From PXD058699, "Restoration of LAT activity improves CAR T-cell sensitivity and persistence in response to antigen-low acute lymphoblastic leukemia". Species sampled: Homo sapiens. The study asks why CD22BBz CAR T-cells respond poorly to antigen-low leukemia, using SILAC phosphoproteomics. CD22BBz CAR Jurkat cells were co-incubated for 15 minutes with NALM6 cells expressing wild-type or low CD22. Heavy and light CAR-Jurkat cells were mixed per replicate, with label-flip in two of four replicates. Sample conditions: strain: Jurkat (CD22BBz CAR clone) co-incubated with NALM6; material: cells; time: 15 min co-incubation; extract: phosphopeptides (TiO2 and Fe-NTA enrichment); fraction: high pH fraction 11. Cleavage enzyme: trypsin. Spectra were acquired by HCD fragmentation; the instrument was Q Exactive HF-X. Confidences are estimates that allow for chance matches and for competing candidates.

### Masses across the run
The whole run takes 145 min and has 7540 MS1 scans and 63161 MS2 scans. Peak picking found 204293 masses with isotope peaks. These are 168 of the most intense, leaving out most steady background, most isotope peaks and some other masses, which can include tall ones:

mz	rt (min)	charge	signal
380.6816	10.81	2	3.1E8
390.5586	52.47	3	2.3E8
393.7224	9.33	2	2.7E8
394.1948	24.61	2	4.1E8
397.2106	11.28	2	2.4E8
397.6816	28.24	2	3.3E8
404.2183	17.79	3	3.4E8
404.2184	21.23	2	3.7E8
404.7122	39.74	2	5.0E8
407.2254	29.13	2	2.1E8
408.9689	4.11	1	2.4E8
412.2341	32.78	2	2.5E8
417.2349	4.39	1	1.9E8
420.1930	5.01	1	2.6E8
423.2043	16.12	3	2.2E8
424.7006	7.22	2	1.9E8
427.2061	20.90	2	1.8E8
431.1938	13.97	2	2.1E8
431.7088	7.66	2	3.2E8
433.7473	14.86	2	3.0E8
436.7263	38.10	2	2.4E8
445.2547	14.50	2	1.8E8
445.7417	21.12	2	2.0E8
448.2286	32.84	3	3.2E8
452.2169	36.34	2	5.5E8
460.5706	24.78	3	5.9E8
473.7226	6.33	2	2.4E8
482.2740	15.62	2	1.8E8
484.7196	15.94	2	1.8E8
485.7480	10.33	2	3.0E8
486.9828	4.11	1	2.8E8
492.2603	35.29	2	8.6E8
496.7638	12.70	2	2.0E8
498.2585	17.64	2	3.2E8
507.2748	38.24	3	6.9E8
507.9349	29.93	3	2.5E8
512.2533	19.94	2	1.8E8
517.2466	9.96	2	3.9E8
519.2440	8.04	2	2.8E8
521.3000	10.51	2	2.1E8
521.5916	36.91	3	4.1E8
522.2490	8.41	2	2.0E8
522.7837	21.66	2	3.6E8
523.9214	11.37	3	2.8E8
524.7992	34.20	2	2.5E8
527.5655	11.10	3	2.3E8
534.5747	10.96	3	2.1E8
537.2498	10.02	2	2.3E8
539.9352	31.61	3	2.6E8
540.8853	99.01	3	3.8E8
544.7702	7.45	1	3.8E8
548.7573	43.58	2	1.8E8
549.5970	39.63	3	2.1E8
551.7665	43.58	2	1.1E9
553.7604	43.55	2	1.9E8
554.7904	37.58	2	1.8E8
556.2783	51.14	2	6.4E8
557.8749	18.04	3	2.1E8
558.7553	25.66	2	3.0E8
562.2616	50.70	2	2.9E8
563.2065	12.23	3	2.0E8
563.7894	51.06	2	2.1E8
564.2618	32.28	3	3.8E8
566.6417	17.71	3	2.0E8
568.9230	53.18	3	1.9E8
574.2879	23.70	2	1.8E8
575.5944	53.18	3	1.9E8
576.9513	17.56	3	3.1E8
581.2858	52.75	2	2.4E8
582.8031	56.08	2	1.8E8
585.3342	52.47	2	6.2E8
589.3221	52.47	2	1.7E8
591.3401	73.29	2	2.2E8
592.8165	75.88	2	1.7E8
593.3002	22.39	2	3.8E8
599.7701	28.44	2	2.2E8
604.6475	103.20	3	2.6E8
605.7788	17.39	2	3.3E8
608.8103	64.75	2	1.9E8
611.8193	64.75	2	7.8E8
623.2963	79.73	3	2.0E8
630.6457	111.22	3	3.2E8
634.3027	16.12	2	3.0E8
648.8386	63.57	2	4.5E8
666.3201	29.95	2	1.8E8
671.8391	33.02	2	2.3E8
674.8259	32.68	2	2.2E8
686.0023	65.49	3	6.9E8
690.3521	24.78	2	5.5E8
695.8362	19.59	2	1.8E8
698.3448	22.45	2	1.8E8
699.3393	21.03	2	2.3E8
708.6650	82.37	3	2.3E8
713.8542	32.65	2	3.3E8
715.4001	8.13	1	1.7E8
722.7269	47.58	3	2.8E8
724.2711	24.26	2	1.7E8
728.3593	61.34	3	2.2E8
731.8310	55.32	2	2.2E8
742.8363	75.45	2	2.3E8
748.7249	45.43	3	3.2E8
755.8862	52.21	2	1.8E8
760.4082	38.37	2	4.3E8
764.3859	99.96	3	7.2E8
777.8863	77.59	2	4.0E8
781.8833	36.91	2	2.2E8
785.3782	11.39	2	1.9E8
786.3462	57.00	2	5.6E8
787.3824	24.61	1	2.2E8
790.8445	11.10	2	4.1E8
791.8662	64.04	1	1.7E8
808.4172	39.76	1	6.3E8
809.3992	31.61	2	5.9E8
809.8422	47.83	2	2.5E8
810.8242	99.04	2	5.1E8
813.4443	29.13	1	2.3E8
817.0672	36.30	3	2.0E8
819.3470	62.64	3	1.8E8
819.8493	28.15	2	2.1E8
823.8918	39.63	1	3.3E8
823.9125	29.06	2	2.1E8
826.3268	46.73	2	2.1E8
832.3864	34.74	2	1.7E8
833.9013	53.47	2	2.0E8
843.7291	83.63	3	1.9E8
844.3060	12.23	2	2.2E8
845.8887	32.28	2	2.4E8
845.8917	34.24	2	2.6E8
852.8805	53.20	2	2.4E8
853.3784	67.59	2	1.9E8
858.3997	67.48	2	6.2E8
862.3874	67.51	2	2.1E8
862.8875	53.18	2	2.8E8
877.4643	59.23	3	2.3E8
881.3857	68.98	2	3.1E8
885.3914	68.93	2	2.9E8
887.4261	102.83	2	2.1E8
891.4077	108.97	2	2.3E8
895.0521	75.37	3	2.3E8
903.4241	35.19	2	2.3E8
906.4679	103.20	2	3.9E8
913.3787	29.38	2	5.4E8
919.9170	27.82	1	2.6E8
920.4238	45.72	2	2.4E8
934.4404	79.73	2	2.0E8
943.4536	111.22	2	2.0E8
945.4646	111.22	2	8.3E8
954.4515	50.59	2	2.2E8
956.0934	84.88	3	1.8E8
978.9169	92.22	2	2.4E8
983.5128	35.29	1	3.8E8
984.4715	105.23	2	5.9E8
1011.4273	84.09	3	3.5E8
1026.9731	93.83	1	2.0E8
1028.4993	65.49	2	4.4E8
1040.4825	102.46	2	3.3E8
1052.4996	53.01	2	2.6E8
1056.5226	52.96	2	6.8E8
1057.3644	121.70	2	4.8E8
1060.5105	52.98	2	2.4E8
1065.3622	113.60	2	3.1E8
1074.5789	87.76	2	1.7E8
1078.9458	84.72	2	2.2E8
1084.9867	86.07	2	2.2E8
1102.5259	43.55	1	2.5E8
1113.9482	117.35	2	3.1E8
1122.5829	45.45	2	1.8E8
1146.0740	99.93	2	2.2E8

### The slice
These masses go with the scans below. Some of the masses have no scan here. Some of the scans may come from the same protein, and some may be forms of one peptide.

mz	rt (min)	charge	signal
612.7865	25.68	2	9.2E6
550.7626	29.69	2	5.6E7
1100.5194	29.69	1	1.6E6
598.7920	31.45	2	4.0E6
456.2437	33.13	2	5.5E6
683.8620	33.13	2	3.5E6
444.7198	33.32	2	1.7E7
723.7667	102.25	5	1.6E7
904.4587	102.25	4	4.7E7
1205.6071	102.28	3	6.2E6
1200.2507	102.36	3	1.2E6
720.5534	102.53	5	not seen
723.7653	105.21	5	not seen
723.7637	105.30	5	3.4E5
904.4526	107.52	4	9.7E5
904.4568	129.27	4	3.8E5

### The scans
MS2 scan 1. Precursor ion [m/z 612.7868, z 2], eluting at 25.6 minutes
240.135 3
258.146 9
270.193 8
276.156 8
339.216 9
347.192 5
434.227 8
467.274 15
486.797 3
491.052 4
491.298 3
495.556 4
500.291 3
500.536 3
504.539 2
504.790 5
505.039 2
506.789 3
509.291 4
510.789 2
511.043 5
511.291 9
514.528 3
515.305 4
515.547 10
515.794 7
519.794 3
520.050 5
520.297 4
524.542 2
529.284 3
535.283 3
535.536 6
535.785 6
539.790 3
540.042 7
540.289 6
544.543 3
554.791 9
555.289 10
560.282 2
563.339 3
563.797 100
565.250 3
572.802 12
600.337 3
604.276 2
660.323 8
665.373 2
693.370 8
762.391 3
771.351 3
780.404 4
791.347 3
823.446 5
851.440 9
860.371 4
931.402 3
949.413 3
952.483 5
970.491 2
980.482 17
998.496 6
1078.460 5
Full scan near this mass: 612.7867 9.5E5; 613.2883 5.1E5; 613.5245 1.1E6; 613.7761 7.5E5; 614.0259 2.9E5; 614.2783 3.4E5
Fragment assignments:
276.16: y2 +EK
347.19: y3 +A
434.23: y4 +S
660.32: y6 +PE
270.19: b2 +RL
565.25: b4 +S(ph)Q
791.35: b6 +PE
949.41: b8 +SA
1078.46: b9 +E
258.15: y2-H2O
771.35: y7-NH3
970.49: y9-H3PO4
339.22: b3-H3PO4
467.27: b4-H3PO4
693.37: b6-H3PO4
780.40: b7-H3PO4
860.37: b7-H2O
851.44: b8-H3PO4
931.40: b8-H2O
980.48: b9-H3PO4
563.80: p-H3PO4(2+)
604.28: p-NH3(2+)
Ranking:
1. RLS(ph)QPESAEK, almost certain, 99%
Protein: Apoptotic chromatin condensation inducer in the nucleus (ACIN1, Q9UKV3)

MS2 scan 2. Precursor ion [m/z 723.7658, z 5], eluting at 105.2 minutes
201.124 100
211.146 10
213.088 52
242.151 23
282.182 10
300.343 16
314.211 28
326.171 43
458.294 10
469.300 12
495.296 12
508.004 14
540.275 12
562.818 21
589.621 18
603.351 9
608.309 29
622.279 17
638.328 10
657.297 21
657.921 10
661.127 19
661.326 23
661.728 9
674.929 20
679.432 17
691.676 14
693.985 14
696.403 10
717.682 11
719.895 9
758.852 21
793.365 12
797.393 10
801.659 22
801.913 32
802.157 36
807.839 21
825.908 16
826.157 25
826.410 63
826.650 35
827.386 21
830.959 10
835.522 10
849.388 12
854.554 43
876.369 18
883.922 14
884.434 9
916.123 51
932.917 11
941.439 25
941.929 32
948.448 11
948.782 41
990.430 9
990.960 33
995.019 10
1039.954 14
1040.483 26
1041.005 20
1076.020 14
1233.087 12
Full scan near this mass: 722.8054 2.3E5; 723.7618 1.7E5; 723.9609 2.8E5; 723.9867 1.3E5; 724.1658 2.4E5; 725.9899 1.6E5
Fragment assignments:
540.28: y4
657.30: y10(2+)
807.84: y13(2+) +ADD
876.37: y14(2+) +H
932.92: y15(2+) +L
622.28: y15(3+)
990.43: y16(2+) +D
1039.95: y17(2+) +V
793.37: y20(3+) +EAV
948.78: y25(3+)
661.13: y29(5+)
201.12: b2 +SL
314.21: b3 +I
608.31: y10-H3PO4(2+)
758.85: y13-H3PO4(2+)
827.39: y14-H3PO4(2+)
883.92: y15-H3PO4(2+)
941.44: y16-H3PO4(2+)
990.96: y17-H3PO4(2+)
1076.02: y19-H3PO4(2+)
1233.09: y22-H3PO4(2+)
242.15: LAG internal
282.18: PLA internal
326.17: IPD internal
458.29: PDIK(+4) internal
661.33: y29(5+) isotope
Ranking:
1. SLIPDIK(+4)PLAGQEAVVDLHADDSR(+6)IS(ph)EDETER(+6), more likely than not, 65%
2. SLIPDIK(+4)PLAGQEAVVDLHADDS(ph)R(+6)ISEDETER(+6), less likely, 20%
3. something else, less likely, 15%
Protein: Apoptotic chromatin condensation inducer in the nucleus (ACIN1, Q9UKV3)

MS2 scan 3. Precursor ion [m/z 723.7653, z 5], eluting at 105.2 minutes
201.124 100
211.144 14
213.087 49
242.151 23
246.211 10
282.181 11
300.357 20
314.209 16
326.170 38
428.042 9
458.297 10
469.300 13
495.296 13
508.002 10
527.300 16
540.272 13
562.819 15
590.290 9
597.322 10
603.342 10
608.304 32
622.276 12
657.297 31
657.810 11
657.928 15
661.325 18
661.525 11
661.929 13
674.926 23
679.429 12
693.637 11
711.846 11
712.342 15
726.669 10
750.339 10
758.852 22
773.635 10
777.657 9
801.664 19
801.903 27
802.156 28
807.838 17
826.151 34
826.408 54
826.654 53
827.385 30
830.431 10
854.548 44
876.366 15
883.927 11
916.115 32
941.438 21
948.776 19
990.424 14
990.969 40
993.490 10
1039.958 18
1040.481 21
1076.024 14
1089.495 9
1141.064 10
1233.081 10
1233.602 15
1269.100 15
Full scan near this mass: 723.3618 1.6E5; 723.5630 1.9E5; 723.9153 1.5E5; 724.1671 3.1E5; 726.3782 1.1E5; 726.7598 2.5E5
Fragment assignments:
540.27: y4
657.30: y10(2+)
807.84: y13(2+) +ADD
876.37: y14(2+) +H
622.28: y15(3+) +L
990.42: y16(2+) +D
1039.96: y17(2+) +V
693.64: y17(3+)
1089.50: y18(2+) +V
726.67: y18(3+)
750.34: y19(3+) +A
948.78: y25(3+)
201.12: b2 +SL
314.21: b3 +I
608.30: y10-H3PO4(2+)
758.85: y13-H3PO4(2+)
827.39: y14-H3PO4(2+)
883.93: y15-H3PO4(2+)
941.44: y16-H3PO4(2+)
990.97: y17-H3PO4(2+)
1076.02: y19-H3PO4(2+)
1233.08: y22-H3PO4(2+)
242.15: LAG internal
282.18: PLA internal
326.17: IPD internal
Ranking:
1. SLIPDIK(+4)PLAGQEAVVDLHADDSR(+6)IS(ph)EDETER(+6), more likely than not, 65%
2. SLIPDIK(+4)PLAGQEAVVDLHADDS(ph)R(+6)ISEDETER(+6), less likely, 20%
Protein: Apoptotic chromatin condensation inducer in the nucleus (ACIN1, Q9UKV3)

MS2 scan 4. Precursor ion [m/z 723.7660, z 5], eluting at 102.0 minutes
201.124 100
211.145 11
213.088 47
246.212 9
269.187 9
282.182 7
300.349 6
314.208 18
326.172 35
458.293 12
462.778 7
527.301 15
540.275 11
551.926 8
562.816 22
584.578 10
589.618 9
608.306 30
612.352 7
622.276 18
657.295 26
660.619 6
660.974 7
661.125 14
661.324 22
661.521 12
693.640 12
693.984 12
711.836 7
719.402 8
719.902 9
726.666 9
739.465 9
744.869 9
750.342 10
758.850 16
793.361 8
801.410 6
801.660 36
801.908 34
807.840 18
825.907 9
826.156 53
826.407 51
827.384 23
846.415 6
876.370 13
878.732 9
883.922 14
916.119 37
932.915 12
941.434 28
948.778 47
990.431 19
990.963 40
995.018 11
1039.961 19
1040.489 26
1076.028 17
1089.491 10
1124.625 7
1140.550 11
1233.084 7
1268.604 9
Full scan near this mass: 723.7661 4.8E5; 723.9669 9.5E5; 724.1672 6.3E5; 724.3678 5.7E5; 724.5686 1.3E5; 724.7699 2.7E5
Fragment assignments:
540.28: y4
657.30: y10(2+)
807.84: y13(2+) +ADD
876.37: y14(2+) +H
584.58: y14(3+)
932.92: y15(2+) +L
622.28: y15(3+)
990.43: y16(2+) +D
660.62: y16(3+)
1039.96: y17(2+) +V
693.64: y17(3+)
1089.49: y18(2+) +V
726.67: y18(3+)
750.34: y19(3+) +A
793.36: y20(3+) +E
878.73: y23(3+) +AGQ
948.78: y25(3+) +PL
661.13: y29(5+)
201.12: b2 +SL
314.21: b3 +I
608.31: y10-H3PO4(2+)
758.85: y13-H3PO4(2+)
827.38: y14-H3PO4(2+)
883.92: y15-H3PO4(2+)
941.43: y16-H3PO4(2+)
990.96: y17-H3PO4(2+)
1076.03: y19-H3PO4(2+)
1140.55: y20-H3PO4(2+)
1233.08: y22-H3PO4(2+)
1268.60: y23-H3PO4(2+)
211.15: IP internal
213.09: PD internal
246.21: IK(+4) internal
282.18: PLA internal
326.17: IPD internal
458.29: PDIK(+4) internal
661.32: y29(5+) isotope
661.52: y29(5+) 2nd isotope
Ranking:
1. SLIPDIK(+4)PLAGQEAVVDLHADDSR(+6)IS(ph)EDETER(+6), more likely than not, 65%
2. SLIPDIK(+4)PLAGQEAVVDLHADDS(ph)R(+6)ISEDETER(+6), less likely, 20%
3. something else, less likely, 15%
Protein: Apoptotic chromatin condensation inducer in the nucleus (ACIN1, Q9UKV3)

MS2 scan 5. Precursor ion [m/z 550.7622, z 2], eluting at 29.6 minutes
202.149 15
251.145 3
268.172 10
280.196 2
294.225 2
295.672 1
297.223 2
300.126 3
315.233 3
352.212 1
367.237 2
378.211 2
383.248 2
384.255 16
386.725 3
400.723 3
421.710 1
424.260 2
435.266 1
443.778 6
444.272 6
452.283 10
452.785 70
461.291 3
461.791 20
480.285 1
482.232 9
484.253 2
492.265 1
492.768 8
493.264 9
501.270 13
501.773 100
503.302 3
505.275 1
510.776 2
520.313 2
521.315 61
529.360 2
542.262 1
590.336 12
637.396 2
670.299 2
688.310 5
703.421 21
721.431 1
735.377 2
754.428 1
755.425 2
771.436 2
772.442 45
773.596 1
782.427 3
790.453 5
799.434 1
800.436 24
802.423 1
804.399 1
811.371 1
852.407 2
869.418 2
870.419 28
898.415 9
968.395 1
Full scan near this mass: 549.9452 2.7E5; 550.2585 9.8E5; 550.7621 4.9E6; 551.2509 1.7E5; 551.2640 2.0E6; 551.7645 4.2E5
Fragment assignments:
268.17: y2 +SR(+6)
367.24: y3 +V
424.26: y4 +G
521.32: y5 +P
688.31: y6 +S(ph)
968.40: y8 +S(ph)L
300.13: b2 +K(+4)S(ph)
251.15: y2-NH3
503.30: y5-H2O
590.34: y6-H3PO4
670.30: y6-H2O
295.67: y6-H3PO4(2+)
703.42: y7-H3PO4
352.21: y7-H3PO4(2+)
870.42: y8-H3PO4
202.15: b2-H3PO4
315.23: b3-H3PO4
482.23: b4-H3PO4
735.38: b7-H3PO4
501.77: p-H3PO4(2+)
Ranking:
1. K(+4)S(ph)LS(ph)PGVSR(+6), almost certain, 99%
Protein: Apoptotic chromatin condensation inducer in the nucleus (ACIN1, Q9UKV3)

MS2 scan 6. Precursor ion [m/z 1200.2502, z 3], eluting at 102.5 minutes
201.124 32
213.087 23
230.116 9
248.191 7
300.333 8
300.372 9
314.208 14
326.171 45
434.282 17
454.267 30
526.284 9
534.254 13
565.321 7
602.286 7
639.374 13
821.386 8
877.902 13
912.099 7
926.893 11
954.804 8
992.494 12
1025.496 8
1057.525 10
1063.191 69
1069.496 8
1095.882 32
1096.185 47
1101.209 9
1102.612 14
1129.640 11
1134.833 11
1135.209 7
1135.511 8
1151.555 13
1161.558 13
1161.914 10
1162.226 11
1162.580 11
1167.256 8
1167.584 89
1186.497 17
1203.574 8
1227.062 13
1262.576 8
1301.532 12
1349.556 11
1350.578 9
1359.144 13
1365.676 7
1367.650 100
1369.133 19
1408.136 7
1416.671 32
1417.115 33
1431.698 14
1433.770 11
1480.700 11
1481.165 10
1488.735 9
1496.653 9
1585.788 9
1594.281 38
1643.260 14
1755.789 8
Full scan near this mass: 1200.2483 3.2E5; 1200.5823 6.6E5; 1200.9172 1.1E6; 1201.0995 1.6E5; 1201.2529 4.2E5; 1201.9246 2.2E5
Fragment assignments:
534.25: y4
1301.53: y10
926.89: y15(2+)
1480.70: y26(2+)
1643.26: y29(2+) +PDI
201.12: b2 +SL
314.21: b3 +I
526.28: b5 +PD
639.37: b6 +I
1203.57: y10-H3PO4
602.29: y10-H3PO4(2+)
877.90: y15-H3PO4(2+)
1227.06: y22-H3PO4(2+)
1262.58: y23-H3PO4(2+)
1367.65: y25-H3PO4(2+)
1408.14: y25-NH3(2+)
1431.70: y26-H3PO4(2+)
1594.28: y29-H3PO4(2+)
1167.58: p-H3PO4(3+)
326.17: IPD internal
454.27: PDIK internal
Ranking:
1. SLIPDIKPLAGQEAVVDLHADDSRIS(ph)EDETER, about even, 50%
2. SLIPDIKPLAGQEAVVDLHADDS(ph)RISEDETER, about even, 40%
Protein: Apoptotic chromatin condensation inducer in the nucleus (ACIN1, Q9UKV3)

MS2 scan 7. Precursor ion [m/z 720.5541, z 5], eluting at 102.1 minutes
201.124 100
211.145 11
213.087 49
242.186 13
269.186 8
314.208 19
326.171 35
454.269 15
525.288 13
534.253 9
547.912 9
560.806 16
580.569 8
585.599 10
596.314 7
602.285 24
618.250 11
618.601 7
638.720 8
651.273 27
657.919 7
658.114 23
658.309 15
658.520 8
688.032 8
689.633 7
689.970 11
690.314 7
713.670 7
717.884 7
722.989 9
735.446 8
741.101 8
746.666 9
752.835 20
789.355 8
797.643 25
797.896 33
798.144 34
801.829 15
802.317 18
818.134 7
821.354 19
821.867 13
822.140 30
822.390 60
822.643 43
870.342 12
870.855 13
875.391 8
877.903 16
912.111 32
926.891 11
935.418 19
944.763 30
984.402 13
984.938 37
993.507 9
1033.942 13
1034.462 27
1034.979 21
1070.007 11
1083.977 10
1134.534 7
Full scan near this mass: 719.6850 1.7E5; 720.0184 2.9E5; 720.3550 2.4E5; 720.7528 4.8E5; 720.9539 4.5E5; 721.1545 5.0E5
Fragment assignments:
534.25: y4
651.27: y10(2+)
801.83: y13(2+) +ADD
870.34: y14(2+) +H
580.57: y14(3+)
926.89: y15(2+) +L
984.40: y16(2+) +D
1033.94: y17(2+) +V
689.63: y17(3+)
789.36: y20(3+) +EAV
944.76: y25(3+)
201.12: b2 +SL
314.21: b3 +I
602.29: y10-H3PO4(2+)
752.84: y13-H3PO4(2+)
821.35: y14-H3PO4(2+)
877.90: y15-H3PO4(2+)
935.42: y16-H3PO4(2+)
1070.01: y19-H3PO4(2+)
1134.53: y20-H3PO4(2+)
211.15: IP internal
213.09: PD internal
242.19: IK internal
326.17: IPD internal
454.27: PDIK internal
689.97: y17(3+) isotope
Ranking:
1. SLIPDIKPLAGQEAVVDLHADDSRIS(ph)EDETER, more likely than not, 65%
2. SLIPDIKPLAGQEAVVDLHADDS(ph)RISEDETER, less likely, 20%
3. something else, less likely, 15%
Protein: Apoptotic chromatin condensation inducer in the nucleus (ACIN1, Q9UKV3)

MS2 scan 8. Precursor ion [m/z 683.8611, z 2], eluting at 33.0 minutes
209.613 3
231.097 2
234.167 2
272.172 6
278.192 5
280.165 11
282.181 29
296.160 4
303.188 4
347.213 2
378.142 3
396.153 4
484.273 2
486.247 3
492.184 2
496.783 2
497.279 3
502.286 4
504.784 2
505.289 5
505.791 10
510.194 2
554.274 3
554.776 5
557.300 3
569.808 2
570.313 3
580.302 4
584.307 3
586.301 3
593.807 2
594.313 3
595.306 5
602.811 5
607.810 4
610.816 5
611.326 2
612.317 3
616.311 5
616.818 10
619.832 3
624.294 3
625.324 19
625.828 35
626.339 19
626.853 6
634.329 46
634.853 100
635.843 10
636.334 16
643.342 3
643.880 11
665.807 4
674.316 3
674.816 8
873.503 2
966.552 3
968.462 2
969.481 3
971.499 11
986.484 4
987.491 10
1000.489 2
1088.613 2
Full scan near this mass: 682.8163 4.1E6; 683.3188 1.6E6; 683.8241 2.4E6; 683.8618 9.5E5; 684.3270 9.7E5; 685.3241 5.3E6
Fragment assignments:
502.29: y4
966.55: y8
602.81: y10(2+) +AS(ph)
234.17: b2 +R(+6)A
484.27: y4-H2O
303.19: b3-H3PO4
1088.61: b10-H3PO4
Ranking:
1. R(+6)AS(ph)HTLLPSHR(+6), less likely, 30%
2. R(+6)ASHT(ph)LLPSHR(+6), less likely, 5%
3. something else, more likely than not, 65%
Protein: Apoptotic chromatin condensation inducer in the nucleus (ACIN1, Q9UKV3), if the peptide is right

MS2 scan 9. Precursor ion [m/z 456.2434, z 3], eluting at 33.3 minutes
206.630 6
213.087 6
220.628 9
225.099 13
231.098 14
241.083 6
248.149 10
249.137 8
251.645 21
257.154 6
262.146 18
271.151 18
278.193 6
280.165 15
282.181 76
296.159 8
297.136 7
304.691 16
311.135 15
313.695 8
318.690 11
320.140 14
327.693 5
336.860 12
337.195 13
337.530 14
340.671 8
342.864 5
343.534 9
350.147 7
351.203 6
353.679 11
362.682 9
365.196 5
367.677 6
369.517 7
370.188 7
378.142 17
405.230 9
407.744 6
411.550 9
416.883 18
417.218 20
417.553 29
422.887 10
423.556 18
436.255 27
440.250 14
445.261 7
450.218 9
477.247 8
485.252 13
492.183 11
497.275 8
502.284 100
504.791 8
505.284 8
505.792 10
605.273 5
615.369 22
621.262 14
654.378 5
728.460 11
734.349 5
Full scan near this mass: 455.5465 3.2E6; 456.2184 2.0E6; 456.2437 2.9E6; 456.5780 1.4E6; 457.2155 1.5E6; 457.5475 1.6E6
Fragment assignments:
405.23: y3 +SHR(+6)
502.28: y4 +P
251.65: y4(2+)
615.37: y5 +L
728.46: y6 +L
320.14: b5(2+)
440.25: b4-H3PO4
220.63: b4-H3PO4(2+)
621.26: b5-H2O
271.15: b5-H3PO4(2+)
311.14: b5-H2O(2+)
654.38: b6-H3PO4
734.35: b6-H2O
327.69: b6-H3PO4(2+)
367.68: b6-H2O(2+)
Ranking:
1. R(+6)AS(ph)HTLLPSHR(+6), almost certain, 98%
Protein: Apoptotic chromatin condensation inducer in the nucleus (ACIN1, Q9UKV3)

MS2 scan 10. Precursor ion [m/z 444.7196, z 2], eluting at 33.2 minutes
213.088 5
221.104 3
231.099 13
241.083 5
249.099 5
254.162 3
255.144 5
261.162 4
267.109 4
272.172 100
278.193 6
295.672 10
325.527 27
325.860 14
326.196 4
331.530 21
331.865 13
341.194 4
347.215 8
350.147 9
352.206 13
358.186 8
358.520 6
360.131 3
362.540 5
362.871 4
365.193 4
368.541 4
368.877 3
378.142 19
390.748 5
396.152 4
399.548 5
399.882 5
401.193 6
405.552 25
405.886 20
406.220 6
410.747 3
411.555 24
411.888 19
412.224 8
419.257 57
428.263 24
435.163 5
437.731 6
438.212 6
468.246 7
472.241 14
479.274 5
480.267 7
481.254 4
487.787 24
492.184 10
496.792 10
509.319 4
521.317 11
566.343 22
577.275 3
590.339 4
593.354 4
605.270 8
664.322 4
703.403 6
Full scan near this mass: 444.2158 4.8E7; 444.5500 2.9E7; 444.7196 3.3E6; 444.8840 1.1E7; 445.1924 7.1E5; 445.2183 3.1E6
Fragment assignments:
521.32: y5
261.16: y5(2+)
590.34: y6-H3PO4
295.67: y6-H3PO4(2+)
Ranking:
1. SLS(ph)PGVSR(+6), less likely, 30%
2. something else, more likely than not, 70%
Protein: Apoptotic chromatin condensation inducer in the nucleus (ACIN1, Q9UKV3), if the peptide is right

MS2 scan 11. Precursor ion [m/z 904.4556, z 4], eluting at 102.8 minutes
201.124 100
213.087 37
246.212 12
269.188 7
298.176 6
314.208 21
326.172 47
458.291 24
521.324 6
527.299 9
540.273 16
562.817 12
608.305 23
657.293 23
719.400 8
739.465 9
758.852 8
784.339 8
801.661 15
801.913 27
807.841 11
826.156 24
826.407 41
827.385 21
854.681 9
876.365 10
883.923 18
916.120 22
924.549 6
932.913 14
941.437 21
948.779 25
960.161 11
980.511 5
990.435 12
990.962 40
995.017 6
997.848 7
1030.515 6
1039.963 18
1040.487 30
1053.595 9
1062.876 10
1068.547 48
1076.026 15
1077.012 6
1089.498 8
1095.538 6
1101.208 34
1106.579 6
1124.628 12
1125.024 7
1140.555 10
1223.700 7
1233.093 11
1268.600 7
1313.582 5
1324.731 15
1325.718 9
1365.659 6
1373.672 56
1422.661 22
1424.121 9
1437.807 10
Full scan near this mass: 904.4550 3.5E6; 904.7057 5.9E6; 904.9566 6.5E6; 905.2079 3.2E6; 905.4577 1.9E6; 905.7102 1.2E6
Fragment assignments:
540.27: y4
784.34: y6 +ED
1313.58: y10
657.29: y10(2+)
807.84: y13(2+) +ADD
876.37: y14(2+) +H
932.91: y15(2+) +L
990.44: y16(2+) +D
1039.96: y17(2+) +V
1089.50: y18(2+) +V
1125.02: y19(2+) +A
1422.66: y25(2+)
948.78: y25(3+)
1030.52: y27(3+) +IK(+4)
1101.21: y29(3+) +PD
826.16: y29(4+)
201.12: b2 +SL
314.21: b3 +I
608.31: y10-H3PO4(2+)
758.85: y13-H3PO4(2+)
827.39: y14-H3PO4(2+)
883.92: y15-H3PO4(2+)
941.44: y16-H3PO4(2+)
990.96: y17-H3PO4(2+)
1076.03: y19-H3PO4(2+)
1140.56: y20-H3PO4(2+)
1233.09: y22-H3PO4(2+)
1268.60: y23-H3PO4(2+)
1373.67: y25-H3PO4(2+)
213.09: PD internal
246.21: IK(+4) internal
326.17: IPD internal
458.29: PDIK(+4) internal
826.41: y29(4+) isotope
Ranking:
1. SLIPDIK(+4)PLAGQEAVVDLHADDSR(+6)IS(ph)EDETER(+6), about even, 60%
2. SLIPDIK(+4)PLAGQEAVVDLHADDS(ph)R(+6)ISEDETER(+6), less likely, 35%
Protein: Apoptotic chromatin condensation inducer in the nucleus (ACIN1, Q9UKV3)

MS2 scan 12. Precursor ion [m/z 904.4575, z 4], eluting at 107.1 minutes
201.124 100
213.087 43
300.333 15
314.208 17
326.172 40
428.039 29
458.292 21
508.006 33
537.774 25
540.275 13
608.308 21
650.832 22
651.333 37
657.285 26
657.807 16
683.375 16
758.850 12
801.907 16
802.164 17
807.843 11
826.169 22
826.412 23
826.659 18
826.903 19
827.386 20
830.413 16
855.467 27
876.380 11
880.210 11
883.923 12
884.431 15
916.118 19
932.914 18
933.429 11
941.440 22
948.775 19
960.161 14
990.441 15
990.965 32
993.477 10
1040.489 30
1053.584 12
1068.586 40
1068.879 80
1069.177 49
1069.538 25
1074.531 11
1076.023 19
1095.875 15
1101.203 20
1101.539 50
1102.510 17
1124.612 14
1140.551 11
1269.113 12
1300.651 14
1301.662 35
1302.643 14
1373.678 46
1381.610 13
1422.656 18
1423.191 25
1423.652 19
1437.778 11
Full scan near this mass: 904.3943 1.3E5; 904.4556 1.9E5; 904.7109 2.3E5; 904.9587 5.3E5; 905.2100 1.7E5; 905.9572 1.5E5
Fragment assignments:
540.28: y4
657.29: y10(2+)
807.84: y13(2+) +ADD
876.38: y14(2+) +H
932.91: y15(2+) +L
990.44: y16(2+) +D
1422.66: y25(2+)
948.78: y25(3+)
1101.20: y29(3+)
201.12: b2 +SL
314.21: b3 +I
1068.88: b29(3+)
608.31: y10-H3PO4(2+)
758.85: y13-H3PO4(2+)
827.39: y14-H3PO4(2+)
883.92: y15-H3PO4(2+)
941.44: y16-H3PO4(2+)
990.97: y17-H3PO4(2+)
1040.49: y18-H3PO4(2+)
1076.02: y19-H3PO4(2+)
1140.55: y20-H3PO4(2+)
1373.68: y25-H3PO4(2+)
326.17: IPD internal
458.29: PDIK(+4) internal
884.43: y15-H3PO4(2+) isotope
1101.54: y29(3+) isotope
Ranking:
1. SLIPDIK(+4)PLAGQEAVVDLHADDSR(+6)IS(ph)EDETER(+6), about even, 55%
2. SLIPDIK(+4)PLAGQEAVVDLHADDS(ph)R(+6)ISEDETER(+6), less likely, 35%
3. something else, less likely, 10%
Protein: Apoptotic chromatin condensation inducer in the nucleus (ACIN1, Q9UKV3)

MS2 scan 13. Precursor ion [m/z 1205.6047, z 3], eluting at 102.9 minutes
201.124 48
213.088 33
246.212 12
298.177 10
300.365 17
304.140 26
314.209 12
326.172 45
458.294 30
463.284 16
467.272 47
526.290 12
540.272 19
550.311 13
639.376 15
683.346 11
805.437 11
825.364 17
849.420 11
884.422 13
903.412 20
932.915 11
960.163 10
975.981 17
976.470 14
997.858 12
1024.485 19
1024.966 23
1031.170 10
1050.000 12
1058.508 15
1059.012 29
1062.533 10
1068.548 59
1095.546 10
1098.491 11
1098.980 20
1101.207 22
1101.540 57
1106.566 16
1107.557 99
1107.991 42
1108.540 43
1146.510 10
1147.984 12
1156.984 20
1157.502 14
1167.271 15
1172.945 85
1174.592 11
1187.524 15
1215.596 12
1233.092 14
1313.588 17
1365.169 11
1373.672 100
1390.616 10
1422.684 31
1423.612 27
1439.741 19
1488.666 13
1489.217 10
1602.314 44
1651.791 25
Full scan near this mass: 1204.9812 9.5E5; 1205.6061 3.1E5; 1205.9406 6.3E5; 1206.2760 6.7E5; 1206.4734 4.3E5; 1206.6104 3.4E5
Fragment assignments:
540.27: y4
1313.59: y10
932.92: y15(2+)
1422.68: y25(2+)
1101.21: y29(3+)
201.12: b2 +SL
314.21: b3 +I
526.29: b5 +PD
639.38: b6 +I
1215.60: y10-H3PO4
1233.09: y22-H3PO4(2+)
1373.67: y25-H3PO4(2+)
1439.74: y26-H3PO4(2+)
1602.31: y29-H3PO4(2+)
1172.95: p-H3PO4(3+)
326.17: IPD internal
458.29: PDIK(+4) internal
1101.54: y29(3+) isotope
Ranking:
1. SLIPDIK(+4)PLAGQEAVVDLHADDSR(+6)IS(ph)EDETER(+6), about even, 60%
2. SLIPDIK(+4)PLAGQEAVVDLHADDS(ph)R(+6)ISEDETER(+6), less likely, 25%
3. something else, less likely, 15%
Protein: Apoptotic chromatin condensation inducer in the nucleus (ACIN1, Q9UKV3)

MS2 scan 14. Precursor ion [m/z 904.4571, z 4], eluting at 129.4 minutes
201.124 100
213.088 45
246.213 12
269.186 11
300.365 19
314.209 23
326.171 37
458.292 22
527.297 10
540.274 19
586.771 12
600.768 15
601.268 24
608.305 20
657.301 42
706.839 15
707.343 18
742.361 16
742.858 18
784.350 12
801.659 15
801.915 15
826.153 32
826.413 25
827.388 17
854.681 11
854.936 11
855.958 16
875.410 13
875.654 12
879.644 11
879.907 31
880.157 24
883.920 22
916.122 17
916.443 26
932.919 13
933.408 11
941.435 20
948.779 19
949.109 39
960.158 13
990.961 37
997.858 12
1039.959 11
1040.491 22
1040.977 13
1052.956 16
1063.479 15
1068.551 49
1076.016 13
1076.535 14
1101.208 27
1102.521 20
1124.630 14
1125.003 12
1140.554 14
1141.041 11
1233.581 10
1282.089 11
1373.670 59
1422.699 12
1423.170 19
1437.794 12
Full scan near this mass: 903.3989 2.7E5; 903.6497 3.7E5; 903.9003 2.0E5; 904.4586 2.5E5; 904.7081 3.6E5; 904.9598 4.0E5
Fragment assignments:
540.27: y4
784.35: y6 +ED
657.30: y10(2+)
932.92: y15(2+)
1039.96: y17(2+) +VD
1125.00: y19(2+) +AV
1282.09: y22(2+) +GQE
916.44: y24(3+) +LA
948.78: y25(3+) +P
1101.21: y29(3+)
826.15: y29(4+)
201.12: b2 +SL
314.21: b3 +I
608.31: y10-H3PO4(2+)
827.39: y14-H3PO4(2+)
883.92: y15-H3PO4(2+)
941.44: y16-H3PO4(2+)
990.96: y17-H3PO4(2+)
1040.49: y18-H3PO4(2+)
1076.02: y19-H3PO4(2+)
1140.55: y20-H3PO4(2+)
1373.67: y25-H3PO4(2+)
326.17: IPD internal
458.29: PDIK(+4) internal
949.11: y25(3+) isotope
Ranking:
1. SLIPDIK(+4)PLAGQEAVVDLHADDSR(+6)IS(ph)EDETER(+6), about even, 60%
2. SLIPDIK(+4)PLAGQEAVVDLHADDS(ph)R(+6)ISEDETER(+6), less likely, 25%
Protein: Apoptotic chromatin condensation inducer in the nucleus (ACIN1, Q9UKV3)

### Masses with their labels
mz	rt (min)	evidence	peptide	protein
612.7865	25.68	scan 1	RLS(ph)QPESAEK	ACIN1
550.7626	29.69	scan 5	K(+4)S(ph)LS(ph)PGVSR(+6)	ACIN1
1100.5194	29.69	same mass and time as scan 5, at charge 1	K(+4)S(ph)LS(ph)PGVSR(+6)	ACIN1
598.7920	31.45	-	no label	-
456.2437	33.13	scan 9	R(+6)AS(ph)HTLLPSHR(+6)	ACIN1
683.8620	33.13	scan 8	R(+6)AS(ph)HTLLPSHR(+6) (only a guess)	ACIN1, if the peptide is right
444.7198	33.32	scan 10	SLS(ph)PGVSR(+6) (only a guess)	ACIN1, if the peptide is right
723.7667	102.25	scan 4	SLIPDIK(+4)PLAGQEAVVDLHADDSR(+6)IS(ph)EDETER(+6) (site uncertain)	ACIN1
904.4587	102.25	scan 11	SLIPDIK(+4)PLAGQEAVVDLHADDSR(+6)IS(ph)EDETER(+6) (site uncertain)	ACIN1
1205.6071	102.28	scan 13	SLIPDIK(+4)PLAGQEAVVDLHADDSR(+6)IS(ph)EDETER(+6) (site uncertain)	ACIN1
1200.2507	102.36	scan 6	SLIPDIKPLAGQEAVVDLHADDSRIS(ph)EDETER (site uncertain)	ACIN1
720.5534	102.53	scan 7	SLIPDIKPLAGQEAVVDLHADDSRIS(ph)EDETER (site uncertain)	ACIN1
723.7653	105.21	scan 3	SLIPDIK(+4)PLAGQEAVVDLHADDSR(+6)IS(ph)EDETER(+6) (site uncertain)	ACIN1
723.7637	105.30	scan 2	SLIPDIK(+4)PLAGQEAVVDLHADDSR(+6)IS(ph)EDETER(+6) (site uncertain)	ACIN1
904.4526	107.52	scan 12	SLIPDIK(+4)PLAGQEAVVDLHADDSR(+6)IS(ph)EDETER(+6) (site uncertain)	ACIN1
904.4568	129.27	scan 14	SLIPDIK(+4)PLAGQEAVVDLHADDSR(+6)IS(ph)EDETER(+6) (site uncertain)	ACIN1

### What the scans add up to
- Scans 1, 2, 3, 4, 5, 6, 7, 9, 11, 12, 13 and 14: 4 peptides of Apoptotic chromatin condensation inducer in the nucleus (ACIN1, Q9UKV3). These scans cover residues 559-569, 654-662, 708-717 and 873-904 of its 1341 residues. Scans 8 and 10 may belong here too.